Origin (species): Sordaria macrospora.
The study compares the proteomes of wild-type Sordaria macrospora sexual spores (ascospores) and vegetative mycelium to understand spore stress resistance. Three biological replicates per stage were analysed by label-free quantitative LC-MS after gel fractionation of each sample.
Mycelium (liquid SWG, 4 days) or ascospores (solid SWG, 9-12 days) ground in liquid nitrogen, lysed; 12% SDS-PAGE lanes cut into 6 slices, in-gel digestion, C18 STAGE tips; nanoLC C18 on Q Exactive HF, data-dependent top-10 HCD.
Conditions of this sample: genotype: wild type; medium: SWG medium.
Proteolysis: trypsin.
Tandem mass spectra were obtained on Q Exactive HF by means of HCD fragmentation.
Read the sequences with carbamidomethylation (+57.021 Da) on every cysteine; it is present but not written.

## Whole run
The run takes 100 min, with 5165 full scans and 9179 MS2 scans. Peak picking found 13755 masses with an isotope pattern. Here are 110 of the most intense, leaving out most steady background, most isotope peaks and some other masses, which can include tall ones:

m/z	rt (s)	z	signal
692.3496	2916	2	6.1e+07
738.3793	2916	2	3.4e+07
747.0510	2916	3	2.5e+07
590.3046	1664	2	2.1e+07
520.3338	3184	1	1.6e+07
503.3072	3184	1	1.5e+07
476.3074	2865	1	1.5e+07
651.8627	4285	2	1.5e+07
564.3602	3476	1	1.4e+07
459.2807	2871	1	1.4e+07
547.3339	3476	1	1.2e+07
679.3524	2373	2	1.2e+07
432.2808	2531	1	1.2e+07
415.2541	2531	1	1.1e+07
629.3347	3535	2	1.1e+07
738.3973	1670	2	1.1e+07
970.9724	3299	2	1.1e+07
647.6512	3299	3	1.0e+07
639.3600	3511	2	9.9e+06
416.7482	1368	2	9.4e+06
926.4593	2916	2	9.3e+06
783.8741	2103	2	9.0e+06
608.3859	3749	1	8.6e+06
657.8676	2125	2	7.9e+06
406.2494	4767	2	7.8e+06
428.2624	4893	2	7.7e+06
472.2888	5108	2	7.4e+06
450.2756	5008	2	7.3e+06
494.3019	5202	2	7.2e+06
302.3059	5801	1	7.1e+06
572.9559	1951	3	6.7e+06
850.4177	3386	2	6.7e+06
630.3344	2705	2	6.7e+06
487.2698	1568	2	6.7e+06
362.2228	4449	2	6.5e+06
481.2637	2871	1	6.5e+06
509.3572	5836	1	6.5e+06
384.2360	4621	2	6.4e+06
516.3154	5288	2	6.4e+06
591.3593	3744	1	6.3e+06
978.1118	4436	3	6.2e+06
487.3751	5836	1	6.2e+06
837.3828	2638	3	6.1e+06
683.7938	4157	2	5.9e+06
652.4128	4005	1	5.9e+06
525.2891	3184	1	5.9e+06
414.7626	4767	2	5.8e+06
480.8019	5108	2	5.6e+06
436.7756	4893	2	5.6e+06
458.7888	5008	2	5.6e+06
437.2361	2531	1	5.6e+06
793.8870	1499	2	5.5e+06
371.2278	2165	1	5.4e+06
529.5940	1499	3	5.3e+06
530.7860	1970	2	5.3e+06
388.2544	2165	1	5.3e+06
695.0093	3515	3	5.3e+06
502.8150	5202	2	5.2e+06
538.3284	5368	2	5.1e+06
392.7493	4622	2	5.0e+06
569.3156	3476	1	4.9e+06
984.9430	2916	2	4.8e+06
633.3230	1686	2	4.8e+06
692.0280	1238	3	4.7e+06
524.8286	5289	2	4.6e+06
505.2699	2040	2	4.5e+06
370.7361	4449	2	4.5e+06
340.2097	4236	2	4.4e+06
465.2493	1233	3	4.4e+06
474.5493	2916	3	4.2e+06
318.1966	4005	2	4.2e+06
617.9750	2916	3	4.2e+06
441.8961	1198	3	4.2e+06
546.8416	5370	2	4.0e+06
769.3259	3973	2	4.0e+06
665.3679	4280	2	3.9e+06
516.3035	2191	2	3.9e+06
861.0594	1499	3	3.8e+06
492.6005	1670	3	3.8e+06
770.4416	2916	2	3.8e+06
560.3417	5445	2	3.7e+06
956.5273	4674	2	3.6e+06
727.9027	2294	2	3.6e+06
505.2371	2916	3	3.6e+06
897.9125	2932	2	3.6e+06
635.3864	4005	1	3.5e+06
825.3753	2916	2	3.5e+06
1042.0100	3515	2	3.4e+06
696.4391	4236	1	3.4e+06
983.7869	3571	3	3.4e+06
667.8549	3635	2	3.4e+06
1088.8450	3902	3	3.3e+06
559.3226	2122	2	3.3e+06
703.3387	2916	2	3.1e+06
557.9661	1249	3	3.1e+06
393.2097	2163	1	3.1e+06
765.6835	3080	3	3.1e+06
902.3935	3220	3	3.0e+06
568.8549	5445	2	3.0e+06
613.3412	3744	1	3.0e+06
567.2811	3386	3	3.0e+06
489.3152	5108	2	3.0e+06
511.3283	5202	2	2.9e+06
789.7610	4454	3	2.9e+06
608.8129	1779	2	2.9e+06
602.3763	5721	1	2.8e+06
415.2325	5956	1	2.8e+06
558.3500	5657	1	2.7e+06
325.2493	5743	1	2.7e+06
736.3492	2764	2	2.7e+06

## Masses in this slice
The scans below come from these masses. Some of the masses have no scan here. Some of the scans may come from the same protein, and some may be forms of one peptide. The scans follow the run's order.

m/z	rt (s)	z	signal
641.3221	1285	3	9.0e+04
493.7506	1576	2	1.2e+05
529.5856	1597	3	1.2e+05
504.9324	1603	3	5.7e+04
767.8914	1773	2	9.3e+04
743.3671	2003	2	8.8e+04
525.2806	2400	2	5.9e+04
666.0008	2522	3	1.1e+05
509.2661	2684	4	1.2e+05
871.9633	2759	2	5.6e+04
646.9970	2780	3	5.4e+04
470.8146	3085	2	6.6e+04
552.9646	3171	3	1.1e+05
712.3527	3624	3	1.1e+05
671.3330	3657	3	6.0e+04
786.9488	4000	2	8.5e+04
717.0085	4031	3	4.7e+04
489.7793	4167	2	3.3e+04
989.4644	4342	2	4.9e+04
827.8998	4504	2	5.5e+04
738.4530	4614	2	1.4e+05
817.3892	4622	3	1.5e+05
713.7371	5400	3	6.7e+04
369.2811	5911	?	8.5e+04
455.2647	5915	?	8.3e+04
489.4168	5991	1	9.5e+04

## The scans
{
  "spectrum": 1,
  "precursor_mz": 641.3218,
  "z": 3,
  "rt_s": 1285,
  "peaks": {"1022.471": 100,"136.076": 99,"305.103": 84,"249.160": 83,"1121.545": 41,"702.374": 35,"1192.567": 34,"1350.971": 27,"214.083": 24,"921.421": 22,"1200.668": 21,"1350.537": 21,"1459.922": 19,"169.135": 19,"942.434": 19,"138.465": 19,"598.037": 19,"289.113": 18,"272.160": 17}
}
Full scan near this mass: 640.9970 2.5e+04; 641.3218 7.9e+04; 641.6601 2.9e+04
Fragment matches: b3-H2O 214.083, GLT internal 272.160, b4 289.113, y8 921.421, y9 1022.471, y10 1121.545, y11 1192.567
Call: GSSGVGLTAAVTSDKETGER
Reliability: fairly confident, 90%
Protein: DNA replication licensing factor MCM3 (SMACR_01848, A0A8S9A313)

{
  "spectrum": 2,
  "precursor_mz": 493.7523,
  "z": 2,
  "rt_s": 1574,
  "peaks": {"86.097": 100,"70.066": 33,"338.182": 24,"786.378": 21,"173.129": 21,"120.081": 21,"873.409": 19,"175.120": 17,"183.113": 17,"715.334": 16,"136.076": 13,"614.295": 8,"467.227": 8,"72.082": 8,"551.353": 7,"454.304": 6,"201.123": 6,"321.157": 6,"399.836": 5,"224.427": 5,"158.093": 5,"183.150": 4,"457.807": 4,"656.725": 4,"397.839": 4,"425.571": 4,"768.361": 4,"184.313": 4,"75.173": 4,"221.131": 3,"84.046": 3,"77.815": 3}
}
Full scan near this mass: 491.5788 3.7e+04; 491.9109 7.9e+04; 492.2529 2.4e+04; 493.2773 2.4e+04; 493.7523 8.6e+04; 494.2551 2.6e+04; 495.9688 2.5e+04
Fragment matches: imm(E-H2O) 84.046, imm(L/I) 86.097, imm(F) 120.081, imm(Y) 136.076, y1-NH3 158.093, a2 173.129, y1 175.120, b2-H2O 183.113, b2 201.123, y2-NH3 321.157, y2 338.182, y3 467.227, y4 614.295, y5 715.334, y6-H2O 768.361, y6 786.378, y7 873.409
Call: LSATFEYR
Reliability: confident, 99%
Protein: DNA-directed RNA polymerase subunit beta (SMACR_04919, A0A8S8ZQE4)

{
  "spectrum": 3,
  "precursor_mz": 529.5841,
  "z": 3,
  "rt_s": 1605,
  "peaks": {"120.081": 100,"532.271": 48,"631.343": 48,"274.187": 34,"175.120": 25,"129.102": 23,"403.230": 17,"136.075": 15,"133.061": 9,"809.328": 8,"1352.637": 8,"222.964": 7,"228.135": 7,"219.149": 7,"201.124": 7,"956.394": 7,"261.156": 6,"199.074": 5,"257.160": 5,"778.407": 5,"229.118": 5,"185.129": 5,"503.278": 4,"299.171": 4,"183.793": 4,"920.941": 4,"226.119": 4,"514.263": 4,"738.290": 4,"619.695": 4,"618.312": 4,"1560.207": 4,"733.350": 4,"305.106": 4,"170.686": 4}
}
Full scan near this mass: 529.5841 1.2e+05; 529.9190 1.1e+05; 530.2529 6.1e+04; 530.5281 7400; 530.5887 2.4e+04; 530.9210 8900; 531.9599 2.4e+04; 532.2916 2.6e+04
Fragment matches: imm(F) 120.081, imm(Y) 136.075, y1 175.120, VE-CO internal 201.124, VE internal 229.118, y2-NH3 257.160, y2 274.187, y3 403.230, y4-H2O 514.263, y4 532.271, y5 631.343, b6 738.290, y6 778.407, b7 809.328, b8 956.394
Call: YKDSEDAFVEEVR
Reliability: confident, 98%
Protein: DNA-directed RNA polymerase subunit beta (SMACR_04919, A0A8S8ZQE4)

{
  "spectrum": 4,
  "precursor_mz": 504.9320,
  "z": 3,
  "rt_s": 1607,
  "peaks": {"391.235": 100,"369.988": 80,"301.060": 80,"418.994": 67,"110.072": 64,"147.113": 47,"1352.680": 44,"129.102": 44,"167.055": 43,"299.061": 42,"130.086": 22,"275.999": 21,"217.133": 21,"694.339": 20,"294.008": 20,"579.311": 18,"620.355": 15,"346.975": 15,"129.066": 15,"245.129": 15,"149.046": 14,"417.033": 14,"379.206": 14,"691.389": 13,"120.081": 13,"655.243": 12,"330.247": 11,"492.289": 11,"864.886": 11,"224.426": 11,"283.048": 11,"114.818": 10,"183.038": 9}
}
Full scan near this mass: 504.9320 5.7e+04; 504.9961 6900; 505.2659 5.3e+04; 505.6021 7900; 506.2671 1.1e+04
Fragment matches: imm(H) 110.072, imm(F) 120.081, b2 129.066, y1-H2O 129.102, y1-NH3 130.086, y1 147.113, b6-H2O 2+ 245.129, GALH internal 379.206, y3 391.235, y4 492.289, y5 579.311, b7 620.355, b8 691.389, y6 694.339
Call: AGALHGLAQDSTPFK
Reliability: confident, 99%
Protein: DNA-directed RNA polymerase subunit beta (SMACR_04919, A0A8S8ZQE4)

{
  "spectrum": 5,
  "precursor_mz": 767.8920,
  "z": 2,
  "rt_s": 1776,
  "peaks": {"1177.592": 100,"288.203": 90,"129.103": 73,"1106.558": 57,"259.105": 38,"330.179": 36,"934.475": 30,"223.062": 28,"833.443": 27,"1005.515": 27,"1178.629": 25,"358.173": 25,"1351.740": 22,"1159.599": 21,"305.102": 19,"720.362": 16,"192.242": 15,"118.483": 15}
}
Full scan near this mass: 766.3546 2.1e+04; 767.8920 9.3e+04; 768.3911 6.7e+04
Fragment matches: b4 259.105, y2 288.203, a5 330.179, b5 358.173, y6 720.362, y7 833.443, y8 934.475, y9 1005.515, y10 1106.558, y11-H2O 1159.599, y11 1177.592
Call: SGGGVATATITDTDIR
Reliability: confident, 99%
Protein: DNA replication licensing factor MCM3 (SMACR_01848, A0A8S9A313)

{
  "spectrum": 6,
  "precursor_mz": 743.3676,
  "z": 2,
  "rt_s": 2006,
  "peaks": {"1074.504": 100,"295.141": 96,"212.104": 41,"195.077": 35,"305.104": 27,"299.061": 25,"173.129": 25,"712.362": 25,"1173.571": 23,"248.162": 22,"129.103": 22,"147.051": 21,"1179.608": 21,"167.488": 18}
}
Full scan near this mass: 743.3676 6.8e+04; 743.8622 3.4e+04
Fragment matches: y1-H2O 129.103, b2-NH3 195.077, b2 212.104, y2 248.162, b3-H2O 295.141, y6 712.362, y9 1074.504, y10 1173.571
Call: NPTVSFQSETFTK
Reliability: fairly confident, 90%
Protein: DNA-directed RNA polymerase subunit beta (SMACR_04919, A0A8S8ZQE4)

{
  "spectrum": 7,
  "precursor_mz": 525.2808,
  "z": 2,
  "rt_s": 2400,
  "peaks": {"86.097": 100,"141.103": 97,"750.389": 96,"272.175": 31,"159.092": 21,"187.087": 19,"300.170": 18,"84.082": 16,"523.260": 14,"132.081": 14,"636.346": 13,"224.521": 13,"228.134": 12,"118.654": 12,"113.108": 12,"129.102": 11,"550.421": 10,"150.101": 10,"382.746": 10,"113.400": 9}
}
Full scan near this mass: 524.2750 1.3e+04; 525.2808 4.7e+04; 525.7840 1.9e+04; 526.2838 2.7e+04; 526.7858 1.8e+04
Fragment matches: imm(L/I) 86.097, imm(W) 159.092, NL internal 228.134, a2 272.175, b2 300.170, y4 523.260, y5 636.346, y6 750.389
Call: LWNLNAYR
Reliability: fairly confident, 90%
Protein: MPN domain-containing protein (SMACR_02111, A0A8S8ZKF6)

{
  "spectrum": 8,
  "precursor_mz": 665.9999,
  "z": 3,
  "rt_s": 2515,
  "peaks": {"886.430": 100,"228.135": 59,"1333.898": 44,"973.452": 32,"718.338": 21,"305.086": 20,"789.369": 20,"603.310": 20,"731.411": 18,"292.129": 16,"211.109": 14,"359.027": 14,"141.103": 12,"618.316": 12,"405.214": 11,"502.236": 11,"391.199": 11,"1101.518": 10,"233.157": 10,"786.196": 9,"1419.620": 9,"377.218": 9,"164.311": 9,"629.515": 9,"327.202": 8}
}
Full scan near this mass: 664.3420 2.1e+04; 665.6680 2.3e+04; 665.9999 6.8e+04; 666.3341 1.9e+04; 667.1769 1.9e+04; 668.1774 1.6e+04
Fragment matches: b2-NH3 211.109, b2 228.135, AGY internal 292.129, b3 327.202, VAGY internal 391.199, AGYL internal 405.214, y5 603.310, b6 618.316, y6 718.338, b7 731.411, y7 789.369, y8 886.430, y9 973.452, y11 1101.518
Call: VQVAGYLYGASPADNDQVK picked at isotope +1
Reliability: confident, 99%
Protein: MPN domain-containing protein (SMACR_02111, A0A8S8ZKF6)

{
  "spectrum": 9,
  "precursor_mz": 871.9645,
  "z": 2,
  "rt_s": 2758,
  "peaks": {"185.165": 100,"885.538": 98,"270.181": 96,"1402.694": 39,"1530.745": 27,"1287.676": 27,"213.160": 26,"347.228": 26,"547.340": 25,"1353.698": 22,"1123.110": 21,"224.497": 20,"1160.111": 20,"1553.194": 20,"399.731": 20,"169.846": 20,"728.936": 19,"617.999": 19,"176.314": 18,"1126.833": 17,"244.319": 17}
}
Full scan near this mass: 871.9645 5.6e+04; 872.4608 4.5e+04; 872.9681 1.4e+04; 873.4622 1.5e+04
Fragment matches: a2 185.165, b2 213.160, b3 270.181, y3 347.228, y5 547.340, y8 885.538, y12 1287.676, y13 1402.694, y15 1530.745
Call: VIGADN(deam)GTEPLQTVSIK
Reliability: fairly confident, 85%
Protein: DNA-directed RNA polymerase subunit beta (SMACR_04919, A0A8S8ZQE4)

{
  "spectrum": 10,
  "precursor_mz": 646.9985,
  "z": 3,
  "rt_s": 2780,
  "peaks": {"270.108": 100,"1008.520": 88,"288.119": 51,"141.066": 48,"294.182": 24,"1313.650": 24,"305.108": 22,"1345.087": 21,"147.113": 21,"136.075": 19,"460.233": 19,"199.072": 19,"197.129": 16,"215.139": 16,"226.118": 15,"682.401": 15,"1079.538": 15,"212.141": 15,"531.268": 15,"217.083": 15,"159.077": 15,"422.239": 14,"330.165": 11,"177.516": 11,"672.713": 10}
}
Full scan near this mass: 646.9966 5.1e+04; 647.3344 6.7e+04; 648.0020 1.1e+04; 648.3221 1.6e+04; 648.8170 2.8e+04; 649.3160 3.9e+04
Fragment matches: b2-H2O 141.066, y1 147.113, b2 159.077, SE-H2O internal 199.072, SE internal 217.083, AGP internal 226.118, b3-H2O 270.108, b3 288.119, y2 294.182, SEI internal 330.165, y3 422.239, y9-H2O 2+ 531.268, y5 682.401, y8 1008.520, y9 1079.538, y11 1313.650
Call: ASEIAGPPHAPNDFLQFK
Reliability: confident, 99%
Protein: MPN domain-containing protein (SMACR_02111, A0A8S8ZKF6)

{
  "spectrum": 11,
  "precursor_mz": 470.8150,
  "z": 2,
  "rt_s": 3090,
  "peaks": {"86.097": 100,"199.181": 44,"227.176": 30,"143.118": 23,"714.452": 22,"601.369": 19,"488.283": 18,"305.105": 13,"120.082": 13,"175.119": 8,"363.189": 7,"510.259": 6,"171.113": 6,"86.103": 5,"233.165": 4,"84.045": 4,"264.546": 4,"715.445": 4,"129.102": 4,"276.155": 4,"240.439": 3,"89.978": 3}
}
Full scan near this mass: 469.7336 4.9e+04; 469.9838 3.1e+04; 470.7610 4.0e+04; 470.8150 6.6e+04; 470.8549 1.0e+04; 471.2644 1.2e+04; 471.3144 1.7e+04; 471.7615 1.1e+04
Fragment matches: imm(E-H2O) 84.045, imm(L/I) 86.097, y1 175.119, a2 199.181, b2 227.176, y4 488.283, y5 601.369, y6 714.452
Call: ILILALER
Reliability: confident, 98%
Protein: MPN domain-containing protein (SMACR_02111, A0A8S8ZKF6)

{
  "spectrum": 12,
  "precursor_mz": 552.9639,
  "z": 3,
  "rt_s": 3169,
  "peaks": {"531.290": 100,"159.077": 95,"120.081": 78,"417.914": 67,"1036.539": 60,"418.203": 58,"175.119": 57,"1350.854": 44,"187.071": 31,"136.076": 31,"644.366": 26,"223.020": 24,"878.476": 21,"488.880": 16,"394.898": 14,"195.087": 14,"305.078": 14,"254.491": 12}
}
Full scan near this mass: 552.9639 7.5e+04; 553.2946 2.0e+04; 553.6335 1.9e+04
Fragment matches: imm(F) 120.081, a2 159.077, y1 175.119, b2 187.071, HG internal 195.087, y3 418.203, y4 531.290, y5 644.366, y7 878.476, y9 1036.539
Call: DALLAHGTSFLLQDR
Reliability: confident, 99%
Protein: DNA-directed RNA polymerase subunit beta (SMACR_04919, A0A8S8ZQE4)

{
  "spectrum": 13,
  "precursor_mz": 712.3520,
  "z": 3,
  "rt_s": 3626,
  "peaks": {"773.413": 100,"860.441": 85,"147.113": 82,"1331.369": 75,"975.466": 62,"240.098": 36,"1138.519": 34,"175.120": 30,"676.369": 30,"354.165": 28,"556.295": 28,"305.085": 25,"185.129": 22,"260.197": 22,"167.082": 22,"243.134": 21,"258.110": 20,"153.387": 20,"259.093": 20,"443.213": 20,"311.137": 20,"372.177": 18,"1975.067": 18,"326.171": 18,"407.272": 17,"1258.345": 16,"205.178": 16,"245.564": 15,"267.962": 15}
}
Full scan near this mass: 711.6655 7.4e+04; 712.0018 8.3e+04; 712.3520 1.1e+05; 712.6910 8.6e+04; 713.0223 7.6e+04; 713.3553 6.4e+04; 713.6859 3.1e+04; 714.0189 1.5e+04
Fragment matches: y1 175.120, LA internal 185.129, EQ-H2O internal 240.098, EL internal 243.134, EQ internal 258.110, b2 259.093, b3-H2O 354.165, b3 372.177, b4 443.213, b5 556.295, y6 676.369, y7 773.413, y8 860.441, y9 975.466, y10 1138.519
Call: EELALIEQAYDSPGTTLER
Reliability: confident, 99%
Protein: MPN domain-containing protein (SMACR_02111, A0A8S8ZKF6)

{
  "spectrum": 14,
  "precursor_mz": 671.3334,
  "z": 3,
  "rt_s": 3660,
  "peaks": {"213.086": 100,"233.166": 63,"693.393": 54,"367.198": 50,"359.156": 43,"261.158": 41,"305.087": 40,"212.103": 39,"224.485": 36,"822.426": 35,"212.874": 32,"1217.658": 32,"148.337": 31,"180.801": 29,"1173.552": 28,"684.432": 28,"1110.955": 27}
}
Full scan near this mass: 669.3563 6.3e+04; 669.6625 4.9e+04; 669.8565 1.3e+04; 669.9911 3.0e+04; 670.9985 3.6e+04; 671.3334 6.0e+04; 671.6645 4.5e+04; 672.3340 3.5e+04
Fragment matches: a2 233.166, b2 261.158, TEQ internal 359.156, y3 367.198, y6 693.393, y7 822.426
Call: FLTEQPDPNFENVIGYK picked at isotope +1
Reliability: fairly confident, 85%
Protein: MPN domain-containing protein (SMACR_02111, A0A8S8ZKF6)

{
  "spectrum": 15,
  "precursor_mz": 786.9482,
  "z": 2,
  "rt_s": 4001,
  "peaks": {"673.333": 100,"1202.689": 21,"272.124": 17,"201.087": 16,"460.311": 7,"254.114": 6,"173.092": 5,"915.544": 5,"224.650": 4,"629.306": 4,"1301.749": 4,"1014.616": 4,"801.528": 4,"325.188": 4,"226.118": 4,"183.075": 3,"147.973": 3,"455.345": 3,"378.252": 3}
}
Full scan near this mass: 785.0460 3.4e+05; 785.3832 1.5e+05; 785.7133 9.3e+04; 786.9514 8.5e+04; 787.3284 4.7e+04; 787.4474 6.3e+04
Fragment matches: a2 173.092, b2-H2O 183.075, b2 201.087, b3-H2O 254.114, b3 272.124, y4 460.311, y8 915.544, y9 1014.616, y11 1202.689, y12 1301.749
Call: EAAVSTVNLLDTIVK
Reliability: fairly confident, 90%
Protein: MPN domain-containing protein (SMACR_02111, A0A8S8ZKF6)

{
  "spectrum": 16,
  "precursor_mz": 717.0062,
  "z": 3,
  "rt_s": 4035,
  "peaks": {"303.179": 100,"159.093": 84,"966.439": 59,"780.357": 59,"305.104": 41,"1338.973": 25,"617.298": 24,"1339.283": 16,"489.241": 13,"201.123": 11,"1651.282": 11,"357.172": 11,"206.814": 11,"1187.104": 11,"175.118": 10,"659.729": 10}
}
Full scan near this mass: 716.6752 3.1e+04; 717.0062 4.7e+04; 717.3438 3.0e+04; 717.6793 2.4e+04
Fragment matches: imm(W) 159.093, y1 175.118, b2 201.123, y2 303.179, y4 489.241, y5 617.298, y6 780.357, y7 966.439
Call: ISDAYLDQYLWYQADQR picked at isotope +1
Reliability: fairly confident, 85%
Protein: MPN domain-containing protein (SMACR_02111, A0A8S8ZKF6)

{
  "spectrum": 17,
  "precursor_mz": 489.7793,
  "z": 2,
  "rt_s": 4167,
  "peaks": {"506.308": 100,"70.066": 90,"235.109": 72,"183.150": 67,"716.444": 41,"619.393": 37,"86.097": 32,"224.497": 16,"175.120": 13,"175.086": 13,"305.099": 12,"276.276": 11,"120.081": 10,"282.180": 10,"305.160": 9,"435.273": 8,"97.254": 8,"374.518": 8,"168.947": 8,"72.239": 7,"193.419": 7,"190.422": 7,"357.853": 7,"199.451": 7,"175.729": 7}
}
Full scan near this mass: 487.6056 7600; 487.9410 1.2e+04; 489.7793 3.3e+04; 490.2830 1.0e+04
Fragment matches: imm(P) 70.066, imm(L/I) 86.097, imm(F) 120.081, y1 175.120, a2 235.109, PIA internal 282.180, y2-NH3 305.160, y3 435.273, y4 506.308, y5 619.393, y6 716.444
Call: DFPIAIFR
Reliability: fairly confident, 90%
Protein: DNA-directed RNA polymerase subunit beta (SMACR_04919, A0A8S8ZQE4)

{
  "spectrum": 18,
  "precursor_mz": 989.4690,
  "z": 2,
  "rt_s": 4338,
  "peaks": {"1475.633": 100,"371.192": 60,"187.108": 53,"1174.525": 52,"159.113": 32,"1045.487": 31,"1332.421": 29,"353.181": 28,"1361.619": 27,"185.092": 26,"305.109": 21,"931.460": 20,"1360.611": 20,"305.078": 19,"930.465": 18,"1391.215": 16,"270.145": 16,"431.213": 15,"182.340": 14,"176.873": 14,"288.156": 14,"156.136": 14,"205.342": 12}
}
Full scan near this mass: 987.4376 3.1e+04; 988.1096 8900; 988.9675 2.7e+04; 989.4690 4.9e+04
Fragment matches: a2 159.113, b2 187.108, b3-H2O 270.145, b3 288.156, b4-H2O 371.192, TTID internal 431.213, y8 930.465, y9 1045.487, y10 1174.525, y11 1360.611, y11 iso1 1361.619, y12 1475.633
Call: SVTTIDWEDTFASVYSR picked at isotope +1
Reliability: fairly confident, 90%
Protein: MPN domain-containing protein (SMACR_02111, A0A8S8ZKF6)

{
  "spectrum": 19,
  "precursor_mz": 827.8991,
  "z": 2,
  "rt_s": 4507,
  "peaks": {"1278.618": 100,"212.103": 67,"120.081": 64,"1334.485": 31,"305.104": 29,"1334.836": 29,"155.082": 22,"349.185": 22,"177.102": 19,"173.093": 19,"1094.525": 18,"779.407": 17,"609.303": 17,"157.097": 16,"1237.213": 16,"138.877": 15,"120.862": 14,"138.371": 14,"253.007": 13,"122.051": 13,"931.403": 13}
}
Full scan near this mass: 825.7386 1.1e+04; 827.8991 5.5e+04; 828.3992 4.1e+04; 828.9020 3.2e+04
Fragment matches: imm(F) 120.081, b2-H2O 155.082, b2 173.093, b3-H2O 212.103, y4 609.303, y6 779.407, y8 1094.525, y10 1278.618
Call: ATGFPSWEGLFWEK
Reliability: fairly confident, 90%
Protein: MPN domain-containing protein (SMACR_02111, A0A8S8ZKF6)

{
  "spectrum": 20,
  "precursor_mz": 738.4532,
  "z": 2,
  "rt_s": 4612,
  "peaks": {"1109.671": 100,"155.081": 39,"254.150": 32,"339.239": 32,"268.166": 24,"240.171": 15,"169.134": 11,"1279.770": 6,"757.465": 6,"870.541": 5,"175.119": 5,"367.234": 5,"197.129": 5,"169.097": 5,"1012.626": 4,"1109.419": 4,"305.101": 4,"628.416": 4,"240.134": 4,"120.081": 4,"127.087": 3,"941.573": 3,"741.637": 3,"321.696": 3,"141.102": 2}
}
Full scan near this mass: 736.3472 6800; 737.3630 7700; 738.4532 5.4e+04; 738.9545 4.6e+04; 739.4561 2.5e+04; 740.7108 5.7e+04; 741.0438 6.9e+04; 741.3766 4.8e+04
Fragment matches: PG-CO internal 127.087, PA-CO internal 141.102, PG internal 155.081, PA internal 169.097, a2 169.134, y1 175.119, b2 197.129, PAA internal 240.134, b3 254.150, PGL internal 268.166, a4 339.239, b4 367.234, y5 628.416, y6 757.465, y7 870.541, y8 941.573, y9 1012.626, y10 1109.671, y12 1279.770
Call: VPGLPAAIENIILR
Reliability: confident, 99%
Protein: MPN domain-containing protein (SMACR_02111, A0A8S8ZKF6)

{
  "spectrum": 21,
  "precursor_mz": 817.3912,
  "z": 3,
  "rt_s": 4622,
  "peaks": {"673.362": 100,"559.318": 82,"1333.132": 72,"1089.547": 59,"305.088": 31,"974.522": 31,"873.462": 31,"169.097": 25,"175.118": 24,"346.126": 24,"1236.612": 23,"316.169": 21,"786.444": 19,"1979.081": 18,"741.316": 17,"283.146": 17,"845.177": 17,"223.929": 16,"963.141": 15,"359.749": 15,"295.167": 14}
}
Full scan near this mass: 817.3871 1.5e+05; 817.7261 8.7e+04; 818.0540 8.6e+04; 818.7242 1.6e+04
Fragment matches: PA internal 169.097, y1 175.118, b3 346.126, y5 559.318, y6 673.362, PAFYFD internal 741.316, y7 786.444, y9 974.522, y10 1089.547, y11 1236.612
Call: TEDYNLPAFYFDTSINPISSR
Reliability: fairly confident, 90%
Protein: MPN domain-containing protein (SMACR_02111, A0A8S8ZKF6)

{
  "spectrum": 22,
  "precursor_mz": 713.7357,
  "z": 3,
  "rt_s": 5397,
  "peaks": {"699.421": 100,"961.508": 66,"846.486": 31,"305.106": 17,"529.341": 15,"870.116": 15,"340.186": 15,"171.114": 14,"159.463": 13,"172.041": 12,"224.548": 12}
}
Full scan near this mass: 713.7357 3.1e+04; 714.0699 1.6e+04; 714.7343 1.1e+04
Fragment matches: b2 171.114, PLE internal 340.186, y6 699.421, y7 846.486, y8 961.508
Call: GLLDPLEVNLLDFPNISIR picked at isotope +1
Reliability: tentative, 60%
Protein: MPN domain-containing protein (SMACR_02111, A0A8S8ZKF6), if the peptide is right

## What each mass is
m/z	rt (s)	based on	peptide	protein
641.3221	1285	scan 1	GSSGVGLTAAVTSDKETGER	DNA replication licensing factor MCM3 (A0A8S9A313)
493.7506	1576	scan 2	LSATFEYR	DNA-directed RNA polymerase subunit beta (A0A8S8ZQE4)
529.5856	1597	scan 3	YKDSEDAFVEEVR	DNA-directed RNA polymerase subunit beta (A0A8S8ZQE4)
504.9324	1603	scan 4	AGALHGLAQDSTPFK	DNA-directed RNA polymerase subunit beta (A0A8S8ZQE4)
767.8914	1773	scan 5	SGGGVATATITDTDIR	DNA replication licensing factor MCM3 (A0A8S9A313)
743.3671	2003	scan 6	NPTVSFQSETFTK	DNA-directed RNA polymerase subunit beta (A0A8S8ZQE4)
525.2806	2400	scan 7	LWNLNAYR	MPN domain-containing protein (A0A8S8ZKF6)
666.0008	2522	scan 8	VQVAGYLYGASPADNDQVK picked at isotope +1	MPN domain-containing protein (A0A8S8ZKF6)
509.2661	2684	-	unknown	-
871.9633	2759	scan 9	VIGADN(deam)GTEPLQTVSIK	DNA-directed RNA polymerase subunit beta (A0A8S8ZQE4)
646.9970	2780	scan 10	ASEIAGPPHAPNDFLQFK	MPN domain-containing protein (A0A8S8ZKF6)
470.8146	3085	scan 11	ILILALER	MPN domain-containing protein (A0A8S8ZKF6)
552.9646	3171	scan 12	DALLAHGTSFLLQDR	DNA-directed RNA polymerase subunit beta (A0A8S8ZQE4)
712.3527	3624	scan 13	EELALIEQAYDSPGTTLER	MPN domain-containing protein (A0A8S8ZKF6)
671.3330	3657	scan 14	FLTEQPDPNFENVIGYK picked at isotope +1	MPN domain-containing protein (A0A8S8ZKF6)
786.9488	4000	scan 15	EAAVSTVNLLDTIVK	MPN domain-containing protein (A0A8S8ZKF6)
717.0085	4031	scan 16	ISDAYLDQYLWYQADQR picked at isotope +1	MPN domain-containing protein (A0A8S8ZKF6)
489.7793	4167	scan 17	DFPIAIFR	DNA-directed RNA polymerase subunit beta (A0A8S8ZQE4)
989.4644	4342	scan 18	SVTTIDWEDTFASVYSR picked at isotope +1	MPN domain-containing protein (A0A8S8ZKF6)
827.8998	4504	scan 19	ATGFPSWEGLFWEK	MPN domain-containing protein (A0A8S8ZKF6)
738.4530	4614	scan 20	VPGLPAAIENIILR	MPN domain-containing protein (A0A8S8ZKF6)
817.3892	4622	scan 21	TEDYNLPAFYFDTSINPISSR	MPN domain-containing protein (A0A8S8ZKF6)
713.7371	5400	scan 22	GLLDPLEVNLLDFPNISIR picked at isotope +1 (uncertain)	MPN domain-containing protein (A0A8S8ZKF6), if the peptide is right
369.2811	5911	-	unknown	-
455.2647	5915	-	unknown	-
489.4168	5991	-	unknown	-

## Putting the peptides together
- Scans 1 and 5: 2 peptides of DNA replication licensing factor MCM3 (SMACR_01848, A0A8S9A313). These scans cover residues 275-290 and 378-397 of its 957 residues.
- Scans 2, 3, 4, 6, 9, 12 and 17: 7 peptides of DNA-directed RNA polymerase subunit beta (SMACR_04919, A0A8S8ZQE4). These scans cover residues 133-140, 438-458, 891-920, 987-1001 and 1093-1107 of its 1239 residues.
- Scans 7, 8, 10, 11, 13, 14, 15, 16, 18, 19, 20 and 21: 12 peptides of MPN domain-containing protein (SMACR_02111, A0A8S8ZKF6). These scans cover residues 367-387, 766-779, 876-883, 900-918, 955-971, 1096-1113, 1151-1167, 1202-1218, 1314-1328, 1502-1509, 1530-1543 and 2160-2178 of its 2374 residues. Scan 22 may belong here too.